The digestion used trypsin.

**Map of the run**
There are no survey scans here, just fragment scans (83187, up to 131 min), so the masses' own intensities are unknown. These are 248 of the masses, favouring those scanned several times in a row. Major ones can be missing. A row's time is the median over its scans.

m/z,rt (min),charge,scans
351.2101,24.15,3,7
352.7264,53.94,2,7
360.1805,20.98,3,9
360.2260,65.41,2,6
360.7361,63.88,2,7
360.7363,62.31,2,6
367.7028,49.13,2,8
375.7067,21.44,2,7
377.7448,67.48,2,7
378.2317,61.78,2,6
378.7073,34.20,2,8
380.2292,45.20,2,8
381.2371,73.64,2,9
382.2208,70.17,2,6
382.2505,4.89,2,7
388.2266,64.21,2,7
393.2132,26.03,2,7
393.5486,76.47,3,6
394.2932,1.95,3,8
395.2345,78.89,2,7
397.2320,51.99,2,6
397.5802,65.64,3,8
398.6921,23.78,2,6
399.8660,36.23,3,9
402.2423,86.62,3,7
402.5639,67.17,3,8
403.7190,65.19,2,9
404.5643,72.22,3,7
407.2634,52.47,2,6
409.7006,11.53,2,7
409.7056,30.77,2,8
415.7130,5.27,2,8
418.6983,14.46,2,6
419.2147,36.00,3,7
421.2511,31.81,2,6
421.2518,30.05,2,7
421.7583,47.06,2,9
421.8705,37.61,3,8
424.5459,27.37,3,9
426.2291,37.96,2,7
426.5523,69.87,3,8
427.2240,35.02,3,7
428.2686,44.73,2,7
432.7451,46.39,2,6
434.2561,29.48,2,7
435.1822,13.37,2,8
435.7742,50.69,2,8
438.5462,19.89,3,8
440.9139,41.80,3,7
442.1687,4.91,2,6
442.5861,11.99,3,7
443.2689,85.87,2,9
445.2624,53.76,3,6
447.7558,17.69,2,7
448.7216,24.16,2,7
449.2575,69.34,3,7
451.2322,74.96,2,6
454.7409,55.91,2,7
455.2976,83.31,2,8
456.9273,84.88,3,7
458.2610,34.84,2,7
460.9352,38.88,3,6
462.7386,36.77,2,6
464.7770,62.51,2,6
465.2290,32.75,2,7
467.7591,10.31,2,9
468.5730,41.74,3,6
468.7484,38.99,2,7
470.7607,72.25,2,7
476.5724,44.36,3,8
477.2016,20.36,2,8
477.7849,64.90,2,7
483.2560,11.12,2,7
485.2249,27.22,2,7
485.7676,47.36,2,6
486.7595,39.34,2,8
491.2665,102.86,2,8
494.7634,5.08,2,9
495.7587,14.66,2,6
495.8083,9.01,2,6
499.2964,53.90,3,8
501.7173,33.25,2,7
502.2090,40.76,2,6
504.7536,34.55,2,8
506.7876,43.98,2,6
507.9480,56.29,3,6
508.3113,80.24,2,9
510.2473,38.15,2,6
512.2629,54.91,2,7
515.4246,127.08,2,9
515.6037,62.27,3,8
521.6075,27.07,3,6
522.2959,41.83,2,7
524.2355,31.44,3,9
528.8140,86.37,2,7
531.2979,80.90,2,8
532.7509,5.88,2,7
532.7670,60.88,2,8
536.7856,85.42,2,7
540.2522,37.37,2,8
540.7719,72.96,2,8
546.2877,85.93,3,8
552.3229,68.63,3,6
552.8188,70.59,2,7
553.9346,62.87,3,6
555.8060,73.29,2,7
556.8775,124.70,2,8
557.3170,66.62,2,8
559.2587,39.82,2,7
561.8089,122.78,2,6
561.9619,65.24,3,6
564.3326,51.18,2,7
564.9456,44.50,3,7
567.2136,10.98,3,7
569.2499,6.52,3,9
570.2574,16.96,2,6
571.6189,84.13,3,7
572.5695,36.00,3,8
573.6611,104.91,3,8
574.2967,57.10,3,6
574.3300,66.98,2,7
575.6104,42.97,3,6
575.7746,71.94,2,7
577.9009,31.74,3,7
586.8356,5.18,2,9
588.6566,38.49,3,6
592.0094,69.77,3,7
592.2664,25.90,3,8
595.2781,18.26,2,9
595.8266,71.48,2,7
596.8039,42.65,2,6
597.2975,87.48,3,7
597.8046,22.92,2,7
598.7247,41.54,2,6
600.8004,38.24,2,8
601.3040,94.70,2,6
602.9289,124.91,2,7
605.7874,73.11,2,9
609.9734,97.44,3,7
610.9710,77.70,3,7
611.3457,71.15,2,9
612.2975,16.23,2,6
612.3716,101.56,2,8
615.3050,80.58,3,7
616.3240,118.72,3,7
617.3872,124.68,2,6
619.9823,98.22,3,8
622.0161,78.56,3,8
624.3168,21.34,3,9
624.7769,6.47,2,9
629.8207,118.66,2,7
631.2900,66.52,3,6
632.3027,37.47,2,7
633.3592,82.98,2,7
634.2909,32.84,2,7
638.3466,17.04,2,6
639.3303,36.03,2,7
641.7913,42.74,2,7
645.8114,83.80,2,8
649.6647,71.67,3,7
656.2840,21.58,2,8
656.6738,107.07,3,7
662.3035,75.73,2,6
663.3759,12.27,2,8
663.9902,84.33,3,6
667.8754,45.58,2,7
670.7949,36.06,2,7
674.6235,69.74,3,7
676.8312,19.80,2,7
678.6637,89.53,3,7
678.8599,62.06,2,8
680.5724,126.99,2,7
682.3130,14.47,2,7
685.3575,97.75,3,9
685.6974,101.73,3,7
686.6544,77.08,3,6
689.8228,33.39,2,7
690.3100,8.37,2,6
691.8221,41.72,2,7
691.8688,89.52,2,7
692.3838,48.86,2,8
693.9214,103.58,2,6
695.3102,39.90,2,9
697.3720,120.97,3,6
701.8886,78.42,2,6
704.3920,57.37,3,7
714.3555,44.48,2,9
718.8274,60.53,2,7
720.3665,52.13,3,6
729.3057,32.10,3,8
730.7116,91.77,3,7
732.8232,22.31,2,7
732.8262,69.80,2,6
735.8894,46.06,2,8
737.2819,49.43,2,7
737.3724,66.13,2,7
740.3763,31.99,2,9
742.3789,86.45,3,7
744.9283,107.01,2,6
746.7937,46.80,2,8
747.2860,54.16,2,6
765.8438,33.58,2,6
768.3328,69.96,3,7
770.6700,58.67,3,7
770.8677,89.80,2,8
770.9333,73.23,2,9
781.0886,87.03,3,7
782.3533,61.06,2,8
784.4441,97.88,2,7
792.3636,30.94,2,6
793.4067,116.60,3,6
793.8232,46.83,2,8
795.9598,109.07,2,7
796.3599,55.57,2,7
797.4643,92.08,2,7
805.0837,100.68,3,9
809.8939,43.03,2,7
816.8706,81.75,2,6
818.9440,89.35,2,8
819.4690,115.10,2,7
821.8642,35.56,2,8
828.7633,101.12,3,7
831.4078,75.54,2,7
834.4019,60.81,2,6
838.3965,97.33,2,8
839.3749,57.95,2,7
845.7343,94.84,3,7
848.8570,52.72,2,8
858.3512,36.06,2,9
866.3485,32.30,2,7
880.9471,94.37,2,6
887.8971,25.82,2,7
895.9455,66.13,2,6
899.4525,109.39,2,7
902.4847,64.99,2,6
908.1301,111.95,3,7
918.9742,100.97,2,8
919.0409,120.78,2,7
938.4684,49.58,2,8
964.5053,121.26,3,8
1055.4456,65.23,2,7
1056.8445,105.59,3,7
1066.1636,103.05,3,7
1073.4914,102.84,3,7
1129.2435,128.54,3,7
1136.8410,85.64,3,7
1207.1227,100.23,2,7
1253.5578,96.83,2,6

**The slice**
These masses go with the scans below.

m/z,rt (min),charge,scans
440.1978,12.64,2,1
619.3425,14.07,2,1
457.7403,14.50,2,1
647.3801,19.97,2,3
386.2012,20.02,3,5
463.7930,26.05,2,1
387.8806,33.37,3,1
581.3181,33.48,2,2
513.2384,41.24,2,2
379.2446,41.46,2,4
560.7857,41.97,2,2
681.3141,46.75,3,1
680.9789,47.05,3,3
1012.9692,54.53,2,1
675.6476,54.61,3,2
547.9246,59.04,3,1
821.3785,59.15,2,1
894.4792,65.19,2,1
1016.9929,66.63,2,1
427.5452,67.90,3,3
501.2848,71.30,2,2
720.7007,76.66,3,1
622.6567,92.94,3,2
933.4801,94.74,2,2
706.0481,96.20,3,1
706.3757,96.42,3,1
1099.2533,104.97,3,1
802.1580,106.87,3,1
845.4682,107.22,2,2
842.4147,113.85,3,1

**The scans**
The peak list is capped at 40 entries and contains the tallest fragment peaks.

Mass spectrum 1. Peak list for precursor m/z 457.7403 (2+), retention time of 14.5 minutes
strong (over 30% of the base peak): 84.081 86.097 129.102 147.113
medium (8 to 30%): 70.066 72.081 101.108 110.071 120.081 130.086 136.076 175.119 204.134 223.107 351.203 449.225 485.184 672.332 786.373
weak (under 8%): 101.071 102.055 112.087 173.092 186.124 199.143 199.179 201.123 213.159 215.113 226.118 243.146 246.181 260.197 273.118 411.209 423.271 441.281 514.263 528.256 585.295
Annotation: y1 +K 147.113 | y2 +G 204.134 | y3 +F 351.203 | y4 +Y 514.263 | y5 +A 585.295 | y6 +S 672.332 | y7 +N 786.373 | b2 +KN 243.146 | y1-H2O 129.102 | y1-NH3 130.086 | y2-H2O 186.124 | b2-NH3 226.118 | a1 101.108 | p-NH3++ 449.225 | int NSA 273.118 | immonium K-NH3 84.081 | immonium F 120.081 | immonium Y 136.076
Likeliest peptide: KNSAYFGK, probability 99%

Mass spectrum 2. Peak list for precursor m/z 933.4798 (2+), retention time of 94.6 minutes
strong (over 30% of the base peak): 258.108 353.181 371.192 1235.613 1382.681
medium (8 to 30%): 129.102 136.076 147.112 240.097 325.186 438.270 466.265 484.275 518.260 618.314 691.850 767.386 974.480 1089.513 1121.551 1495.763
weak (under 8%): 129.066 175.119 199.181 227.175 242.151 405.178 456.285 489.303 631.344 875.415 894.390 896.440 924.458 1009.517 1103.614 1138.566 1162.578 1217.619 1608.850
Annotation: y1 +K 147.112 | y4 +KVD 489.303 | y6 +YD 767.386 | y7 +E 896.440 | y8 +I 1009.517 | y9 +E 1138.566 | y10 +P 1235.613 | y10++ 618.314 | y11 +F 1382.681 | y11++ 691.850 | y12 +I 1495.763 | y13 +I 1608.850 | b2 +EQ 258.108 | b3 +I 371.192 | b4 +I 484.275 | b5 +F 631.344 | y1-H2O 129.102 | b2-H2O 240.097 | b3-H2O 353.181 | b4-H2O 466.265 | int II-CO 199.181 | int II 227.175 | int QI 242.151 | immonium Y 136.076
Likeliest peptide: EQIIFPEIEYDKVDK, probability 50% / EQLIFPEIEYDKVDK, probability 50%

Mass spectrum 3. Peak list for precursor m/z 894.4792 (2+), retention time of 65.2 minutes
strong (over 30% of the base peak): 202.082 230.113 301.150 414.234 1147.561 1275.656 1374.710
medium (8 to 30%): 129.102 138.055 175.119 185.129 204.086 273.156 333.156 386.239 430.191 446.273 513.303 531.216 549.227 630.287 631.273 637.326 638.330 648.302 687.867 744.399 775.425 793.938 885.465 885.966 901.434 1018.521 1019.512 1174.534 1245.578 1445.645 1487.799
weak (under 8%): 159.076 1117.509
Annotation: y1 +R 175.119 | y4 +SAL 446.273 | y7 +TLD 775.425 | y9 +NE 1018.521 | y10 +E 1147.561 | y11 +K 1275.656 | y11++ 638.330 | y12 +V 1374.710 | y12++ 687.867 | y13 +I 1487.799 | y13++ 744.399 | y14++ +V 793.938 | b2 +SN 202.082 | b3 +V 301.150 | b4 +I 414.234 | b5 +V 513.303 | a3 273.156 | a4 386.239 | p-H2O++ 885.465 | p-NH3++ 885.966 | int AL 185.129
Likeliest peptide: SNVIVKENETLDSALR, probability 99%
Likely co-fragmented peptide: SAAIAEAGTDTYGNTFAK, charge 2, m/z 894.42; its peaks: b2 159.076 | b3 230.113 | y6 637.326 | y10 1117.509 | y11 1174.534 | y12 1245.578 | y14 1445.645

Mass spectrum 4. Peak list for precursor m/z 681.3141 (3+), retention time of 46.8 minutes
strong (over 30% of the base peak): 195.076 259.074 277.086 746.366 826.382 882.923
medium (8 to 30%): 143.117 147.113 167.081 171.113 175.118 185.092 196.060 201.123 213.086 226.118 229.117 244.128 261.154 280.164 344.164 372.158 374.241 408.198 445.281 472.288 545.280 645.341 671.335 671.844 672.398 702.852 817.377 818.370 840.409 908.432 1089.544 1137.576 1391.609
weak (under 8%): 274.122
Annotation: y1 +K 147.113 | y2 +N 261.154 | y3 +L 374.241 | y4 +A 445.281 | y9 1089.544 | y9++ 545.280 | y11++ +TV 645.341 | y12++ +D 702.852 | y13++ +S 746.366 | y14++ +C[Carbamidomethyl] 826.382 | y15++ +I 882.923 | b2 +EM[Oxidation] 277.086 | y2-NH3 244.128 | y14-H2O++ 817.377 | b2-CH4SO 213.086 | b2-H2O 259.074 | b3-H2O 372.158 | int TV 201.123 | int VE 229.117 | int IC[Carbamidomethyl] 274.122
Likeliest peptide: EM[Oxidation]IC[Carbamidomethyl]SDTVEERETALNK selected as M+1, probability 99%

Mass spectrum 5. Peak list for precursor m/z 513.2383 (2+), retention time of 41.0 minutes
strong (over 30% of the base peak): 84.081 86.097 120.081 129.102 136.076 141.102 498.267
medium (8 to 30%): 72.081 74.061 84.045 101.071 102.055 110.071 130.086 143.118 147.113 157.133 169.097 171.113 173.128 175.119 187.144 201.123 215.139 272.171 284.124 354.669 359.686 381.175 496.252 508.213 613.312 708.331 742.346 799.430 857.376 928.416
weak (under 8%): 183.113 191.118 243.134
Annotation: y1 +R 175.119 | y4 +YQF 613.312 | y5 +E 742.346 | y6 +D 857.376 | y7 +A 928.416 | b2 +PA 169.097 | b3 +D 284.124 | a2 141.102 | immonium E-H2O 84.045 | immonium Q 101.071 | immonium E 102.055 | immonium F 120.081 | immonium Y 136.076
Likeliest peptide: PADEYQFR, probability 85%

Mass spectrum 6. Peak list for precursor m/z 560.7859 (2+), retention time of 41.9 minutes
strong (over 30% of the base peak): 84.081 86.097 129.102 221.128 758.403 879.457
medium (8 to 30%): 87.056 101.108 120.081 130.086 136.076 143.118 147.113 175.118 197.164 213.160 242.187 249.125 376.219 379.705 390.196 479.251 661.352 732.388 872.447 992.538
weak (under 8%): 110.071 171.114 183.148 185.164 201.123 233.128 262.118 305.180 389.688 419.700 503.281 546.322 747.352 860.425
Annotation: y1 +K 147.113 | y3 +NE 390.196 | y4 +I 503.281 | y6 +GT 661.352 | y7 +P 758.403 | y7++ 379.705 | y8 +N 872.447 | b2 +TF 249.125 | y1-H2O 129.102 | y1-NH3 130.086 | a2 221.128 | int FN 262.118 | immonium K-NH3 84.081 | immonium L/I 86.097 | immonium N 87.056 | immonium K 101.108 | immonium F 120.081
Likeliest peptide: TFNPGTINEK, probability 99%

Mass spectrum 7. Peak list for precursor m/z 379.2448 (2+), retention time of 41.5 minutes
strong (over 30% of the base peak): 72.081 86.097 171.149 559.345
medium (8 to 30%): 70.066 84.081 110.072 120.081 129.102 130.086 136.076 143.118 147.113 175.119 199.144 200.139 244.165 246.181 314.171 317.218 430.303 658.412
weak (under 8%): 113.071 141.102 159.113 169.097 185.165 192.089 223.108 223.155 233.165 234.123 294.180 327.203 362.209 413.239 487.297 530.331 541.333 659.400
Annotation: y1 +K 147.113 | y2 +V 246.181 | y3 +A 317.218 | y4 +L 430.303 | y5 +E 559.345 | y6 +V 658.412 | b2 +VV 199.144 | y1-H2O 129.102 | y1-NH3 130.086 | y5-H2O 541.333 | a2 171.149 | int ELA 314.171 | int VELA 413.239 | immonium V 72.081 | immonium K-NH3 84.081 | immonium L/I 86.097
Likeliest peptide: VVELAVK, probability 99%

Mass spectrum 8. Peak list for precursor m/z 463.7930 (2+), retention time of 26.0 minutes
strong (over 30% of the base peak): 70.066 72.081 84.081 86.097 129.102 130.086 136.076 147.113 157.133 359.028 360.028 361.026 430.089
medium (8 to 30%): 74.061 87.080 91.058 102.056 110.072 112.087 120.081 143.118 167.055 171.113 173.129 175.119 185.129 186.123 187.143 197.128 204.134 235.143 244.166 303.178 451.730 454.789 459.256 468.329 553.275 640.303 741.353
Annotation: y1 +K 147.113 | y2 +G 204.134 | y5 +PGT 459.256 | b4 468.329 | y1-H2O 129.102 | y1-NH3 130.086 | y2-H2O 186.123 | p-H2O++ 454.789 | immonium P 70.066 | immonium V 72.081 | immonium T 74.061 | immonium K-NH3 84.081 | immonium L/I 86.097 | immonium R-NH3 112.087
Likeliest peptide: VRLVPGTGK, probability 65%
Likely co-fragmented peptide: ALTSSYAGR, charge 2, m/z 463.24; its peaks: y1 175.119 | b2 185.129 | y3 303.178 | y5 553.275 | y6 640.303 | y7 741.353

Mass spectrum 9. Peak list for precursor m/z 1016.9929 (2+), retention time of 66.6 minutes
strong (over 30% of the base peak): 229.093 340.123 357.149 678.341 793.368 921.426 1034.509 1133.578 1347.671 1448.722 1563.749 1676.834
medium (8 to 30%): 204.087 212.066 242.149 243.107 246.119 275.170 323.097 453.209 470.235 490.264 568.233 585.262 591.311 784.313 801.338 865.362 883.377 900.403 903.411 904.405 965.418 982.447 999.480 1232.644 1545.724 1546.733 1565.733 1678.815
Annotation: y2 +QK 275.170 | y4 +SQ 490.264 | y5 +T 591.311 | y6 +S 678.341 | y7 +D 793.368 | y8 +Q 921.426 | y9 +I 1034.509 | y10 +V 1133.578 | y11 +V 1232.644 | y12 +D 1347.671 | y13 +T 1448.722 | y14 +D 1563.749 | y15 +L 1676.834 | b2 +NN 229.093 | b3 +Q 357.149 | b4 +L 470.235 | b5 +D 585.262 | b7 +TD 801.338 | b8 +V 900.403 | b9 +V 999.480 | y8-H2O 903.411 | y8-NH3 904.405 | y14-H2O 1545.724 | y14-NH3 1546.733 | b2-NH3 212.066 | b3-NH3 340.123 | b4-NH3 453.209 | b5-NH3 568.233 | b7-NH3 784.313 | b8-NH3 883.377 | b9-NH3 982.447 | int QL 242.149 | int NQ 243.107
Likeliest peptide: NNQLDTDVVIQDSTSQQK, probability 99%

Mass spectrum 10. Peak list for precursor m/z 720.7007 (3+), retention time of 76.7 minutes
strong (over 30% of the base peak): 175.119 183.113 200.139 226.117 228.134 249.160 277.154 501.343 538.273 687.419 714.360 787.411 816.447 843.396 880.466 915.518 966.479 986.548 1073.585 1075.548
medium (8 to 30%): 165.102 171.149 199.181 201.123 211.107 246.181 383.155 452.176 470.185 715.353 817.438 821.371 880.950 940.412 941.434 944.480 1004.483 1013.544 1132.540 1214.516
Annotation: y2 +VK 246.181 | y5 +IAA 501.343 | y8 +EAD 816.447 | y9 +V 915.518 | y10 +A 986.548 | y11 +S 1073.585 | y16++ 787.411 | y18++ +SV 880.466 | y20++ +GD 966.479 | b2 +QV 228.134 | b9 843.396 | b2-NH3 211.107 | b4-NH3 383.155 | b5-NH3 470.185 | b10-H2O 940.412 | b17-NH3++ 821.371 | a2 200.139 | p-H2O+++ 714.360
Likeliest peptide: QVGDSVDAADKSAVEADIAAVK selected as M+1, probability 90%

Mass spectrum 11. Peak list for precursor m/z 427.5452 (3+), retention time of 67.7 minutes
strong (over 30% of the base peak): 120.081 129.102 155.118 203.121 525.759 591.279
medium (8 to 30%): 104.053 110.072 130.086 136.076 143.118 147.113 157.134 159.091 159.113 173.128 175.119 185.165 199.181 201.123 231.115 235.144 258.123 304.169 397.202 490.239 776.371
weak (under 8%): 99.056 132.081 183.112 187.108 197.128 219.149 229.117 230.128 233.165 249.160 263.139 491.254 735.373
Annotation: y1 +R 175.119 | y4++ +EFR 304.169 | y6++ +AD 397.202 | y7++ +W 490.239 | y8++ +A 525.759 | y9++ +M 591.279 | b2 +VM 231.115 | y6-NH3 776.371 | a2 203.121 | int AW-CO 230.128 | int AW 258.123 | immonium M 104.053 | immonium F 120.081 | immonium W 159.091
Likeliest peptide: VMAWADEFRR, probability 99%

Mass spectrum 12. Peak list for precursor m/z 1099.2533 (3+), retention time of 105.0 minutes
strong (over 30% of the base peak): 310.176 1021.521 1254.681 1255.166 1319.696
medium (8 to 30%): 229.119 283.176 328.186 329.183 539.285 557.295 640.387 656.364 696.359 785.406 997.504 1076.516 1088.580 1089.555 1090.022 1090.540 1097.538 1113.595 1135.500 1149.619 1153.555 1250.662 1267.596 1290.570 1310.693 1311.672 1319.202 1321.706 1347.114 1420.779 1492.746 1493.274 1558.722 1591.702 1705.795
Annotation: y2 +YK 310.176 | y6 696.359 | y9 +PEV 1021.521 | y10 +K 1149.619 | y11 +T 1250.662 | y12 +A 1321.706 | y13 +V 1420.779 | y20++ 1113.595 | y23++ +PGK 1254.681 | y24++ +E 1319.202 | b2 +ID 229.119 | b3 +V 328.186 | b5 +TQ 557.295 | b6 +V 656.364 | b7 +E 785.406 | y24-NH3++ 1310.693 | b5-H2O 539.285 | int PGK 283.176 | int VTQ 329.183 | int PGKPFI 640.387 | y24++ 13C 1319.696
Likeliest peptide: IDVTQVEPGKPFIFTAEVATKPEVTLGDYK selected as M+3, probability 90%

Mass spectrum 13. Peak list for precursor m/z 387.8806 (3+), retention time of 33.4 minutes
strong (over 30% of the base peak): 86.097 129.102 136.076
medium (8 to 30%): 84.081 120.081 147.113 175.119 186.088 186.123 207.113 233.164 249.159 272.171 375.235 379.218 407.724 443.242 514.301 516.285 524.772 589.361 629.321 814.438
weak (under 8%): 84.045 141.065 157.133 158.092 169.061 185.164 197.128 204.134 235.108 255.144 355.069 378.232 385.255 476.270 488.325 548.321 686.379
Annotation: y1 +R 175.119 | y2 +P 272.171 | y3 +L 385.255 | y4 +E 514.301 | y5 +D 629.321 | y6++ +K 379.218 | y7 +G 814.438 | y7++ 407.724 | y8++ +A 443.242 | y9++ +Y 524.772 | y1-NH3 158.092 | y2-NH3 255.144 | b5-NH3 516.285 | a2 249.159 | int GK 186.123 | int YA-CO 207.113 | int YA 235.108 | immonium E-H2O 84.045 | immonium K-NH3 84.081 | immonium L/I 86.097 | immonium Y 136.076
Likeliest peptide: IYAGKDELPR, probability 99%

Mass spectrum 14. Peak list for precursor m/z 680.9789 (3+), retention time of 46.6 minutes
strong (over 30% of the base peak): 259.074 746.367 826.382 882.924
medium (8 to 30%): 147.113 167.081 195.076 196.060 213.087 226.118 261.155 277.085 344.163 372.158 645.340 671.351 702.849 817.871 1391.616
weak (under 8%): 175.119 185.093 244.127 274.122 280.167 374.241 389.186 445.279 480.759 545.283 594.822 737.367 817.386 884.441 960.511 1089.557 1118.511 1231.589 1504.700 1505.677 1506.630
Annotation: y1 +K 147.113 | y2 +N 261.155 | y3 +L 374.241 | y4 +A 445.279 | y8 960.511 | y8++ 480.759 | y9 +E 1089.557 | y9++ 545.283 | y11++ +TV 645.340 | y12++ +D 702.849 | y13++ +S 746.367 | y14++ +C[Carbamidomethyl] 826.382 | y15++ +I 882.924 | b2 +EM[Oxidation] 277.085 | y2-NH3 244.127 | y13-H2O++ 737.367 | y14-H2O++ 817.386 | y14-NH3++ 817.871 | b2-CH4SO 213.087 | b2-H2O 259.074 | b3-H2O 372.158 | int IC[Carbamidomethyl] 274.122
Likeliest peptide: EM[Oxidation]IC[Carbamidomethyl]SDTVEERETALNK, probability 99%

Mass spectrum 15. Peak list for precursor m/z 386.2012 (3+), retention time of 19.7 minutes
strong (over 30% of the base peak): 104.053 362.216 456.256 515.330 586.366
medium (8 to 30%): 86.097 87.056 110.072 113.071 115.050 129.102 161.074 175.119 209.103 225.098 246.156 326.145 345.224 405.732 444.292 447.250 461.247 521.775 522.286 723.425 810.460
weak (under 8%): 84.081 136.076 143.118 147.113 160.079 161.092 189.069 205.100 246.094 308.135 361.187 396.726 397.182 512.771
Annotation: y1 +R 175.119 | y2 +A 246.156 | y3 +V 345.224 | y4 +V 444.292 | y5 +A 515.330 | y6 +A 586.366 | y7 +H 723.425 | y7++ 362.216 | y8 +S 810.460 | y8++ 405.732 | y9++ +T 456.256 | y10++ +M 521.775 | b2 +GG 115.050 | y8-H2O++ 396.726 | y9-H2O++ 447.250 | y10-H2O++ 512.771 | a2 87.056 | int GM-CO 161.074 | int GM 189.069 | int HA 209.103 | int SH 225.098 | int TSH-H2O 308.135 | int TSH 326.145 | int TSHA 397.182 | immonium M 104.053 | immonium H 110.072
Likeliest peptide: GGMTSHAAVVAR, probability 99%

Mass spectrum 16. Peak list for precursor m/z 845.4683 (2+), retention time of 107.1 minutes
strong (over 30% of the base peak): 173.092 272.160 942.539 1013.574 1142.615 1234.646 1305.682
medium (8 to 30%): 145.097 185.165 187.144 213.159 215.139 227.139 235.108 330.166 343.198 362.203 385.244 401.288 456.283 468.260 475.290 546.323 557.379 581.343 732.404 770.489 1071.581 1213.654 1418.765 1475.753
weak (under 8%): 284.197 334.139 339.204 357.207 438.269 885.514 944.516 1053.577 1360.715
Annotation: y4 362.203 | y5 +I 475.290 | y6 +A 546.323 | y7 +W 732.404 | y9 +PI 942.539 | y10 +E 1071.581 | y11 +Y 1234.646 | y12 +A 1305.682 | y13 +I 1418.765 | b2 +TA 173.092 | b3 +V 272.160 | b4 +I 385.244 | b5 +A 456.283 | y10-H2O 1053.577 | b5-H2O 438.269 | a2 145.097 | int VI-CO 185.165 | int VI 213.159 | int AY 235.108 | int AVI 284.197 | int AIGT 343.198 | int PIWA 468.260 | int PIWAI 581.343
Likeliest peptide: TAVIAYEPIWAIGTGK, probability 99%

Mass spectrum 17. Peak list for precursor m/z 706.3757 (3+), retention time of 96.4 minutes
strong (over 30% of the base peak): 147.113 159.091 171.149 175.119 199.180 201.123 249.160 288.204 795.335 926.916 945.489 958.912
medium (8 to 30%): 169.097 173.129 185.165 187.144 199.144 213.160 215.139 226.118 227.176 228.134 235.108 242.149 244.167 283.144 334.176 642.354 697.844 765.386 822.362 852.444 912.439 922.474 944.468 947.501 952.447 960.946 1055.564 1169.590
Annotation: y1 +R 175.119 | y2 +I 288.204 | y6 765.386 | y17++ 945.489 | b2 +LI 227.176 | a2 199.180
Likeliest peptide: LISEEVGPKGDIITNFDIR selected as M+1, probability 35%

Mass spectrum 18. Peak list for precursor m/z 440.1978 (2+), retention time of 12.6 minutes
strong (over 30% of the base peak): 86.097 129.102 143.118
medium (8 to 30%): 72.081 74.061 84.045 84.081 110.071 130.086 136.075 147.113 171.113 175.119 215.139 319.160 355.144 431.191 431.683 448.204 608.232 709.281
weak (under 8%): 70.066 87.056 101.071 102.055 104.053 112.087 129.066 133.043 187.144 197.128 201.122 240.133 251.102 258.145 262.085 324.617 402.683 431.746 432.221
Annotation: y1 +K 147.113 | y3 +GD 319.160 | y4 +E 448.204 | y5 +C[Carbamidomethyl] 608.232 | y6 +T 709.281 | y6++ 355.144 | b2 +GL 171.113 | y1-H2O 129.102 | y1-NH3 130.086 | y7-H2O++ 402.683 | a2 143.118 | p-H2O++ 431.191 | p-NH3++ 431.683 | int LT-CO 187.144 | int LT-H2O 197.128 | int LT 215.139 | int TC[Carbamidomethyl] 262.085 | immonium T 74.061 | immonium E-H2O 84.045 | immonium K-NH3 84.081 | immonium L/I 86.097 | immonium E 102.055 | immonium C(cam) 133.043
Likeliest peptide: GLTC[Carbamidomethyl]EGDK, probability 99%

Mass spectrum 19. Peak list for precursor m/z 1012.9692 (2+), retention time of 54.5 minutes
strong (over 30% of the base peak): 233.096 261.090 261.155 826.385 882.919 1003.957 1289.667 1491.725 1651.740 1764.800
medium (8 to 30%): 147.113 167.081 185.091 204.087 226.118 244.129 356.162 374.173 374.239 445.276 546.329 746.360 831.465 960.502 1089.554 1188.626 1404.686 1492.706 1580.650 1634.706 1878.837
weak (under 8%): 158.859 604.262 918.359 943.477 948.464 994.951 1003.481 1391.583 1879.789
Against scan 14, this peptide measures about 15.99 Da lighter. Recurring here: scan 14's y2, y3, y4, y8, y9, y13++, y14++ and y15++. Shifted by that mass: that scan's b2 to 261.090.
Annotation: y1 +K 147.113 | y2 +N 261.155 | y3 +L 374.239 | y4 +A 445.276 | y5 +T 546.329 | y7 +RE 831.465 | y8 +E 960.502 | y9 +E 1089.554 | y10 +V 1188.626 | y11 +T 1289.667 | y12 +D 1404.686 | y13 +S 1491.725 | y13++ 746.360 | y14 +C[Carbamidomethyl] 1651.740 | y14++ 826.385 | y15++ +I 882.919 | y16++ +M 948.464 | b2 +EM 261.090 | b3 +I 374.173 | b13 1580.650 | b15 +AL 1764.800 | b16 +N 1878.837 | y2-NH3 244.129 | y8-NH3 943.477 | y14-NH3 1634.706 | b3-H2O 356.162 | b8-H2O 918.359 | a2 233.096 | p-H2O++ 1003.957
Likeliest peptide: EMIC[Carbamidomethyl]SDTVEERETALNK, probability 99%

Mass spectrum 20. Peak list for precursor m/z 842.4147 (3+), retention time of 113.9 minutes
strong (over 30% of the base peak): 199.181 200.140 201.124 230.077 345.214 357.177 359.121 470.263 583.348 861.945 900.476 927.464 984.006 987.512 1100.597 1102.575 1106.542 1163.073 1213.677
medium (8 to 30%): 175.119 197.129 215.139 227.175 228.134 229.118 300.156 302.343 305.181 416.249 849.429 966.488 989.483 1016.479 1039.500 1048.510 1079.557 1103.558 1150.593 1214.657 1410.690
Annotation: y3 +TGK 305.181 | y9 966.488 | y10 +I 1079.557 | y11 +A 1150.593 | y13 +ME 1410.690 | y16++ +AQI 861.945 | y17++ +M 927.464 | y18++ +I 984.006 | y19++ +E 1048.510 | y21++ +ND 1163.073 | b2 +SI 201.124 | y19-H2O++ 1039.500 | int NDE 359.121
Likeliest peptide: SINDEIMAQIMEAITKM[Oxidation]EGVTGK, probability 90%

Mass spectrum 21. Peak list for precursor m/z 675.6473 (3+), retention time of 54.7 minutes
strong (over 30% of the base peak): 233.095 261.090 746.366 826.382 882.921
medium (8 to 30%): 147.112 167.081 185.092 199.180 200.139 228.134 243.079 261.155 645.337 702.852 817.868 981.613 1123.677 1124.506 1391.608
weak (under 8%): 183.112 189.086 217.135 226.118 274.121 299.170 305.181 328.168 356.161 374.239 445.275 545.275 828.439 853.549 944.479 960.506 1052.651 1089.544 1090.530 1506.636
The same neutral mass as scan 19, in a different charge state and at about the same time. Recurring here: scan 19's y2, y3, y4, y8, y9, y13++, y14++ and y15++.
Annotation: y1 +K 147.112 | y2 +N 261.155 | y3 +L 374.239 | y4 +A 445.275 | y8 960.506 | y9 +E 1089.544 | y9++ 545.275 | y11++ +TV 645.337 | y12++ +D 702.852 | y13++ +S 746.366 | y14++ +C[Carbamidomethyl] 826.382 | y15++ +I 882.921 | b2 +EM 261.090 | y14-NH3++ 817.868 | b2-H2O 243.079 | b3-H2O 356.161 | a2 233.095 | int LN-CO 200.139 | int LN 228.134 | int IC[Carbamidomethyl] 274.121 | int ALN 299.170
Likeliest peptide: EMIC[Carbamidomethyl]SDTVEERETALNK, probability 99%

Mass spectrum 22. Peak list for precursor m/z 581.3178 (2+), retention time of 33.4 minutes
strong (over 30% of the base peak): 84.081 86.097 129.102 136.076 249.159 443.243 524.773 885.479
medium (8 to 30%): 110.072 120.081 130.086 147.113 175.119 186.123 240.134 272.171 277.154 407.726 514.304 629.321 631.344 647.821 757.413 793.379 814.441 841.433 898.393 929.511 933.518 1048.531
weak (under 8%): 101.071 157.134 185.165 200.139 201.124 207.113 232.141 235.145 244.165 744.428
The same neutral mass as scan 13, in a different charge state and at about the same time. The peaks in common include that scan's y1, y2, y4, y5, y7, y7++, y8++ and y9++.
Annotation: y1 +R 175.119 | y2 +P 272.171 | y4 +EL 514.304 | y5 +D 629.321 | y6 +K 757.413 | y7 +G 814.441 | y7++ 407.726 | y8 +A 885.479 | y8++ 443.243 | y9 +Y 1048.531 | y9++ 524.773 | b2 +IY 277.154 | a2 249.159 | int GK 186.123 | immonium K-NH3 84.081 | immonium L/I 86.097 | immonium Y 136.076
Likeliest peptide: IYAGKDELPR, probability 99%

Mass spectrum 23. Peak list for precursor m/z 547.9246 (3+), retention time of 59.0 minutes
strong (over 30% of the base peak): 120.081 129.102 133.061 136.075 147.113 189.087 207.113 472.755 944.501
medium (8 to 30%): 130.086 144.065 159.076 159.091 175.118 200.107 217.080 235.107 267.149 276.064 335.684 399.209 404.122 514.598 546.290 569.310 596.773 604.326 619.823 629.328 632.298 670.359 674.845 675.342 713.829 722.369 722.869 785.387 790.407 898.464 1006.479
Annotation: y1 +K 147.113 | y5 604.326 | y8 +PDK 944.501 | y8++ 472.755 | y9++ +F 546.290 | y10++ +F 619.823 | b2 +DC[Carbamidomethyl] 276.064 | b3 +Q 404.122 | y1-H2O 129.102 | y1-NH3 130.086 | y11-H2O++ 674.845 | y11-NH3++ 675.342 | immonium F 120.081
Likeliest peptide: DC[Carbamidomethyl]QFFPDKVQTEK, probability 99%

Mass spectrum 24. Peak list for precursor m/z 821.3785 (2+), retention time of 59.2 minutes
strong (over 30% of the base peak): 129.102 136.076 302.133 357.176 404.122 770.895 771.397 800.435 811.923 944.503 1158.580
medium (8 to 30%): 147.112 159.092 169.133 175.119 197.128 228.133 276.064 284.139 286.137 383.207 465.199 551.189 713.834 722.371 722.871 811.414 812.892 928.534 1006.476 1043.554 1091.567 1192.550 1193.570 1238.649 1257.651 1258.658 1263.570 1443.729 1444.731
Same neutral mass as scan 23, at another charge and at about the same time. Recurring here: that scan's b2, b3, y1 and y8.
Annotation: y1 +K 147.112 | y8 944.503 | y9 +F 1091.567 | b2 +DC[Carbamidomethyl] 276.064 | b3 +Q 404.122 | b4 +F 551.189 | y1-H2O 129.102
Likeliest peptide: DC[Carbamidomethyl]QFFPDKVQTEK, probability 90%
Likely co-fragmented peptide: VPWVDDKGQVQVNR, charge 2, m/z 820.43; its peaks: y1 175.119 | b2 197.128 | b3 383.207 | y7 800.435 | y8 928.534 | y9 1043.554 | y10 1158.580 | y11 1257.651 | y12 1443.729

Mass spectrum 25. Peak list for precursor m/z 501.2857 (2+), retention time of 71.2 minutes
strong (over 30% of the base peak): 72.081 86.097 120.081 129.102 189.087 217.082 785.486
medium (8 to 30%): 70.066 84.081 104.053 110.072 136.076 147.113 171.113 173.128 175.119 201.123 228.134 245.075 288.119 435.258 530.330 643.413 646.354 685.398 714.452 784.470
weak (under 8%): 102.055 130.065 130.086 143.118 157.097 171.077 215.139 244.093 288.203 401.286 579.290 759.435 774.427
Annotation: y1 +R 175.119 | y2 +I 288.203 | y3 +L 401.286 | y4 +E 530.330 | y5 +L 643.413 | y6 +A 714.452 | y7 +A 785.486 | b2 +SE 217.082 | b3 +A 288.119 | a2 189.087 | immonium L/I 86.097 | immonium E 102.055
Likeliest peptide: SEAALELIR, probability 99%

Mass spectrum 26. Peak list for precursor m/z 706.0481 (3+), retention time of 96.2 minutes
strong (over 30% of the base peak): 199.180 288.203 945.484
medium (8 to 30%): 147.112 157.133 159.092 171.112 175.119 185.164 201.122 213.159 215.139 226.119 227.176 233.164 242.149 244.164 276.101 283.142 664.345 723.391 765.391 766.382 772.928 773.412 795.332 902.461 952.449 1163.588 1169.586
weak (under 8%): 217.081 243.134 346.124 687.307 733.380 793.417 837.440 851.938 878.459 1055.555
Annotation: y1 +R 175.119 | y2 +I 288.203 | y5 +NFD 664.345 | y6 +T 765.391 | y13++ 723.391 | y14++ +V 772.928 | y15++ +E 837.440 | y17++ +SE 945.484 | b2 +LI 227.176 | a2 199.180 | int IS 201.122 | int IT 215.139 | int SE 217.081 | int SEE 346.124
Likeliest peptide: LISEEVGPKGDIITNFDIR, probability 99%

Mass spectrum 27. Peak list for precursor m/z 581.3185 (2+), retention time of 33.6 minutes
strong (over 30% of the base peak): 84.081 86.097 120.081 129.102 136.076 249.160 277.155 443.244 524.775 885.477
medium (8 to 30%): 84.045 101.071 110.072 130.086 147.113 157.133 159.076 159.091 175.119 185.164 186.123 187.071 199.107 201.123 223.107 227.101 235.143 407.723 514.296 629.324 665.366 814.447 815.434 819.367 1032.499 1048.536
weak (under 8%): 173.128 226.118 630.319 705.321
Same precursor as scan 22 and at about the same time. Recurring here: scan 22's y4, y5, y7, y7++, y8, y8++, y9 and y9++.
Annotation: y1 +R 175.119 | y4 +ELP 514.296 | y5 +D 629.324 | y7 +GK 814.447 | y7++ 407.723 | y8 +A 885.477 | y8++ 443.244 | y9 +Y 1048.536 | y9++ 524.775 | b2 +IY 277.155 | b6-H2O 630.319 | a2 249.160 | int GK 186.123 | immonium E-H2O 84.045 | immonium K-NH3 84.081 | immonium L/I 86.097 | immonium Y 136.076
Likeliest peptide: IYAGKDELPR, probability 99%

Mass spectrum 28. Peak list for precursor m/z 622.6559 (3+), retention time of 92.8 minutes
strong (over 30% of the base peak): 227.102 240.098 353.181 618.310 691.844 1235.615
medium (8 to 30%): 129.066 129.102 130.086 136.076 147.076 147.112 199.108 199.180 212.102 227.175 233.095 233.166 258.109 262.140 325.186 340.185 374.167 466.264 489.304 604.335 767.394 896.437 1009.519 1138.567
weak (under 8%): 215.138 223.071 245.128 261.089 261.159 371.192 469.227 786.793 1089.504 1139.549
Annotation: y1 +K 147.112 | y2 +D 262.140 | y4 +KV 489.304 | y5 +D 604.335 | y6 +Y 767.394 | y7 +E 896.437 | y8 +I 1009.519 | y9 +E 1138.567 | y10 +P 1235.615 | y10++ 618.310 | y11++ +F 691.844 | b2 +EQ 258.109 | b3 +I 371.192 | y1-H2O 129.102 | y1-NH3 130.086 | b2-H2O 240.098 | b3-H2O 353.181 | b4-H2O 466.264 | int PE-CO 199.108 | int II-CO 199.180 | int PE 227.102 | int II 227.175 | int IF-CO 233.166 | int FP 245.128 | int IF 261.159 | int PEI 340.185 | int PEIE 469.227 | immonium Y 136.076
Likeliest peptide: EQIIFPEIEYDKVDK, probability 50% / EQLIFPEIEYDKVDK, probability 50%

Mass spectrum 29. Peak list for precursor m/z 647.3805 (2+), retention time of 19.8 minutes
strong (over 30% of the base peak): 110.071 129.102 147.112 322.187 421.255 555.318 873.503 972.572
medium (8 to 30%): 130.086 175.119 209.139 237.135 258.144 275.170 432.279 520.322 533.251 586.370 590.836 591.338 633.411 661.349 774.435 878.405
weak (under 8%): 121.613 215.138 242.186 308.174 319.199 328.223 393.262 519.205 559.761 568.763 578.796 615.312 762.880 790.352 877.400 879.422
Annotation: y1 +K 147.112 | y2 +Q 275.170 | y4 +EE 533.251 | y5 +K 661.349 | y6 +L 774.435 | y7 +V 873.503 | y8 +V 972.572 | y9++ +H 555.318 | y10++ +A 590.836 | b3 +IAH 322.187 | b4 +V 421.255 | b5 +V 520.322 | b6 +L 633.411 | y1-H2O 129.102 | y1-NH3 130.086 | y2-NH3 258.144 | a4 393.262 | int HV-CO 209.139 | int HV 237.135 | int LK 242.186 | immonium H 110.071 | y10++ 13C 591.338
Likeliest peptide: IAHVVLKEEQK, probability 99%

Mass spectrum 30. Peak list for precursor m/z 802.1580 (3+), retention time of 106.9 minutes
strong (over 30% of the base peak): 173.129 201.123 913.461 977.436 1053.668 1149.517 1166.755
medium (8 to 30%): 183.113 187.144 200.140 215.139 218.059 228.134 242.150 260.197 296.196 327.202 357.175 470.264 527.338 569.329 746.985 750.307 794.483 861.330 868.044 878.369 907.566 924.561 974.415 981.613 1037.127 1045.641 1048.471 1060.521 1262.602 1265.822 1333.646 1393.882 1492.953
Annotation: y2 +IK 260.197 | y3++ +L 187.144 | y9 1053.668 | y9++ 527.338 | y10 +I 1166.755 | y11 +V 1265.822 | y12 +Q 1393.882 | y13 +V 1492.953 | y13++ 746.985 | y15++ +EI 868.044 | y17++ +NL 981.613 | y18++ +Q 1045.641 | b2 +VT 201.123 | y18-NH3++ 1037.127 | b2-H2O 183.113 | b3-H2O 296.196 | a2 173.129 | int NL-CO 200.140 | int TI 215.139 | int NL 228.134 | int IQ 242.150 | int VQV 327.202 | int NLE 357.175 | int NLEI 470.264
Likeliest peptide: VTIQNLEIVQVIPEKNVILIK selected as M+1, probability 99%

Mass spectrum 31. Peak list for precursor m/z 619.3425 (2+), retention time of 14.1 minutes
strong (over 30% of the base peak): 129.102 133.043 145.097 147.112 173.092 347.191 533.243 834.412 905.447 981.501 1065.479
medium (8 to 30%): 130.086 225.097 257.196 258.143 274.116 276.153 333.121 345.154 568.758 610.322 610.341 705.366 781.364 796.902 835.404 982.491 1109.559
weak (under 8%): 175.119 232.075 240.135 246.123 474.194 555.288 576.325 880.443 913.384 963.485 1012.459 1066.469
Annotation: y1 +K 147.112 | y6 781.364 | y7 +V 880.443 | y8 +T 981.501 | y9++ +K 555.288 | b2 +KK 257.196 | y1-H2O 129.102 | y1-NH3 130.086 | y2-NH3 258.143 | y8-H2O 963.485 | p-H2O++ 610.341
Likeliest peptide: KKTVYDEVQK, probability 99%

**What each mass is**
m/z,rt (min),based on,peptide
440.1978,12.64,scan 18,GLTC[Carbamidomethyl]EGDK
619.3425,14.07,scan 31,KKTVYDEVQK
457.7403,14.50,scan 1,KNSAYFGK
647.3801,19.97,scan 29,IAHVVLKEEQK
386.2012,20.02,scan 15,GGMTSHAAVVAR
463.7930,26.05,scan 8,VRLVPGTGK (uncertain)
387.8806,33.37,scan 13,IYAGKDELPR
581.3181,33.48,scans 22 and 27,IYAGKDELPR
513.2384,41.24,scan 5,PADEYQFR
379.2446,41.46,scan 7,VVELAVK
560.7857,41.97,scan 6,TFNPGTINEK
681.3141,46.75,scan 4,EM[Oxidation]IC[Carbamidomethyl]SDTVEERETALNK selected as M+1
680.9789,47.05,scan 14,EM[Oxidation]IC[Carbamidomethyl]SDTVEERETALNK
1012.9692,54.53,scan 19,EMIC[Carbamidomethyl]SDTVEERETALNK
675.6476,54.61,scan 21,EMIC[Carbamidomethyl]SDTVEERETALNK
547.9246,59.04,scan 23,DC[Carbamidomethyl]QFFPDKVQTEK
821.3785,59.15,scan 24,DC[Carbamidomethyl]QFFPDKVQTEK
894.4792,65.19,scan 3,SNVIVKENETLDSALR
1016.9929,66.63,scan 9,NNQLDTDVVIQDSTSQQK
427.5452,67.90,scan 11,VMAWADEFRR
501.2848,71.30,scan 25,SEAALELIR
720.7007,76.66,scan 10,QVGDSVDAADKSAVEADIAAVK selected as M+1
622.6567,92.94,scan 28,EQIIFPEIEYDKVDK (I or L uncertain)
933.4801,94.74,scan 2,EQIIFPEIEYDKVDK (I or L uncertain)
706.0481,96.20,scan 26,LISEEVGPKGDIITNFDIR
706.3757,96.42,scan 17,LISEEVGPKGDIITNFDIR selected as M+1 (only a guess)
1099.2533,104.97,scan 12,IDVTQVEPGKPFIFTAEVATKPEVTLGDYK selected as M+3
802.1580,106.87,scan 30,VTIQNLEIVQVIPEKNVILIK selected as M+1
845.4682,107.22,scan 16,TAVIAYEPIWAIGTGK
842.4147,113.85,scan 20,SINDEIMAQIMEAITKM[Oxidation]EGVTGK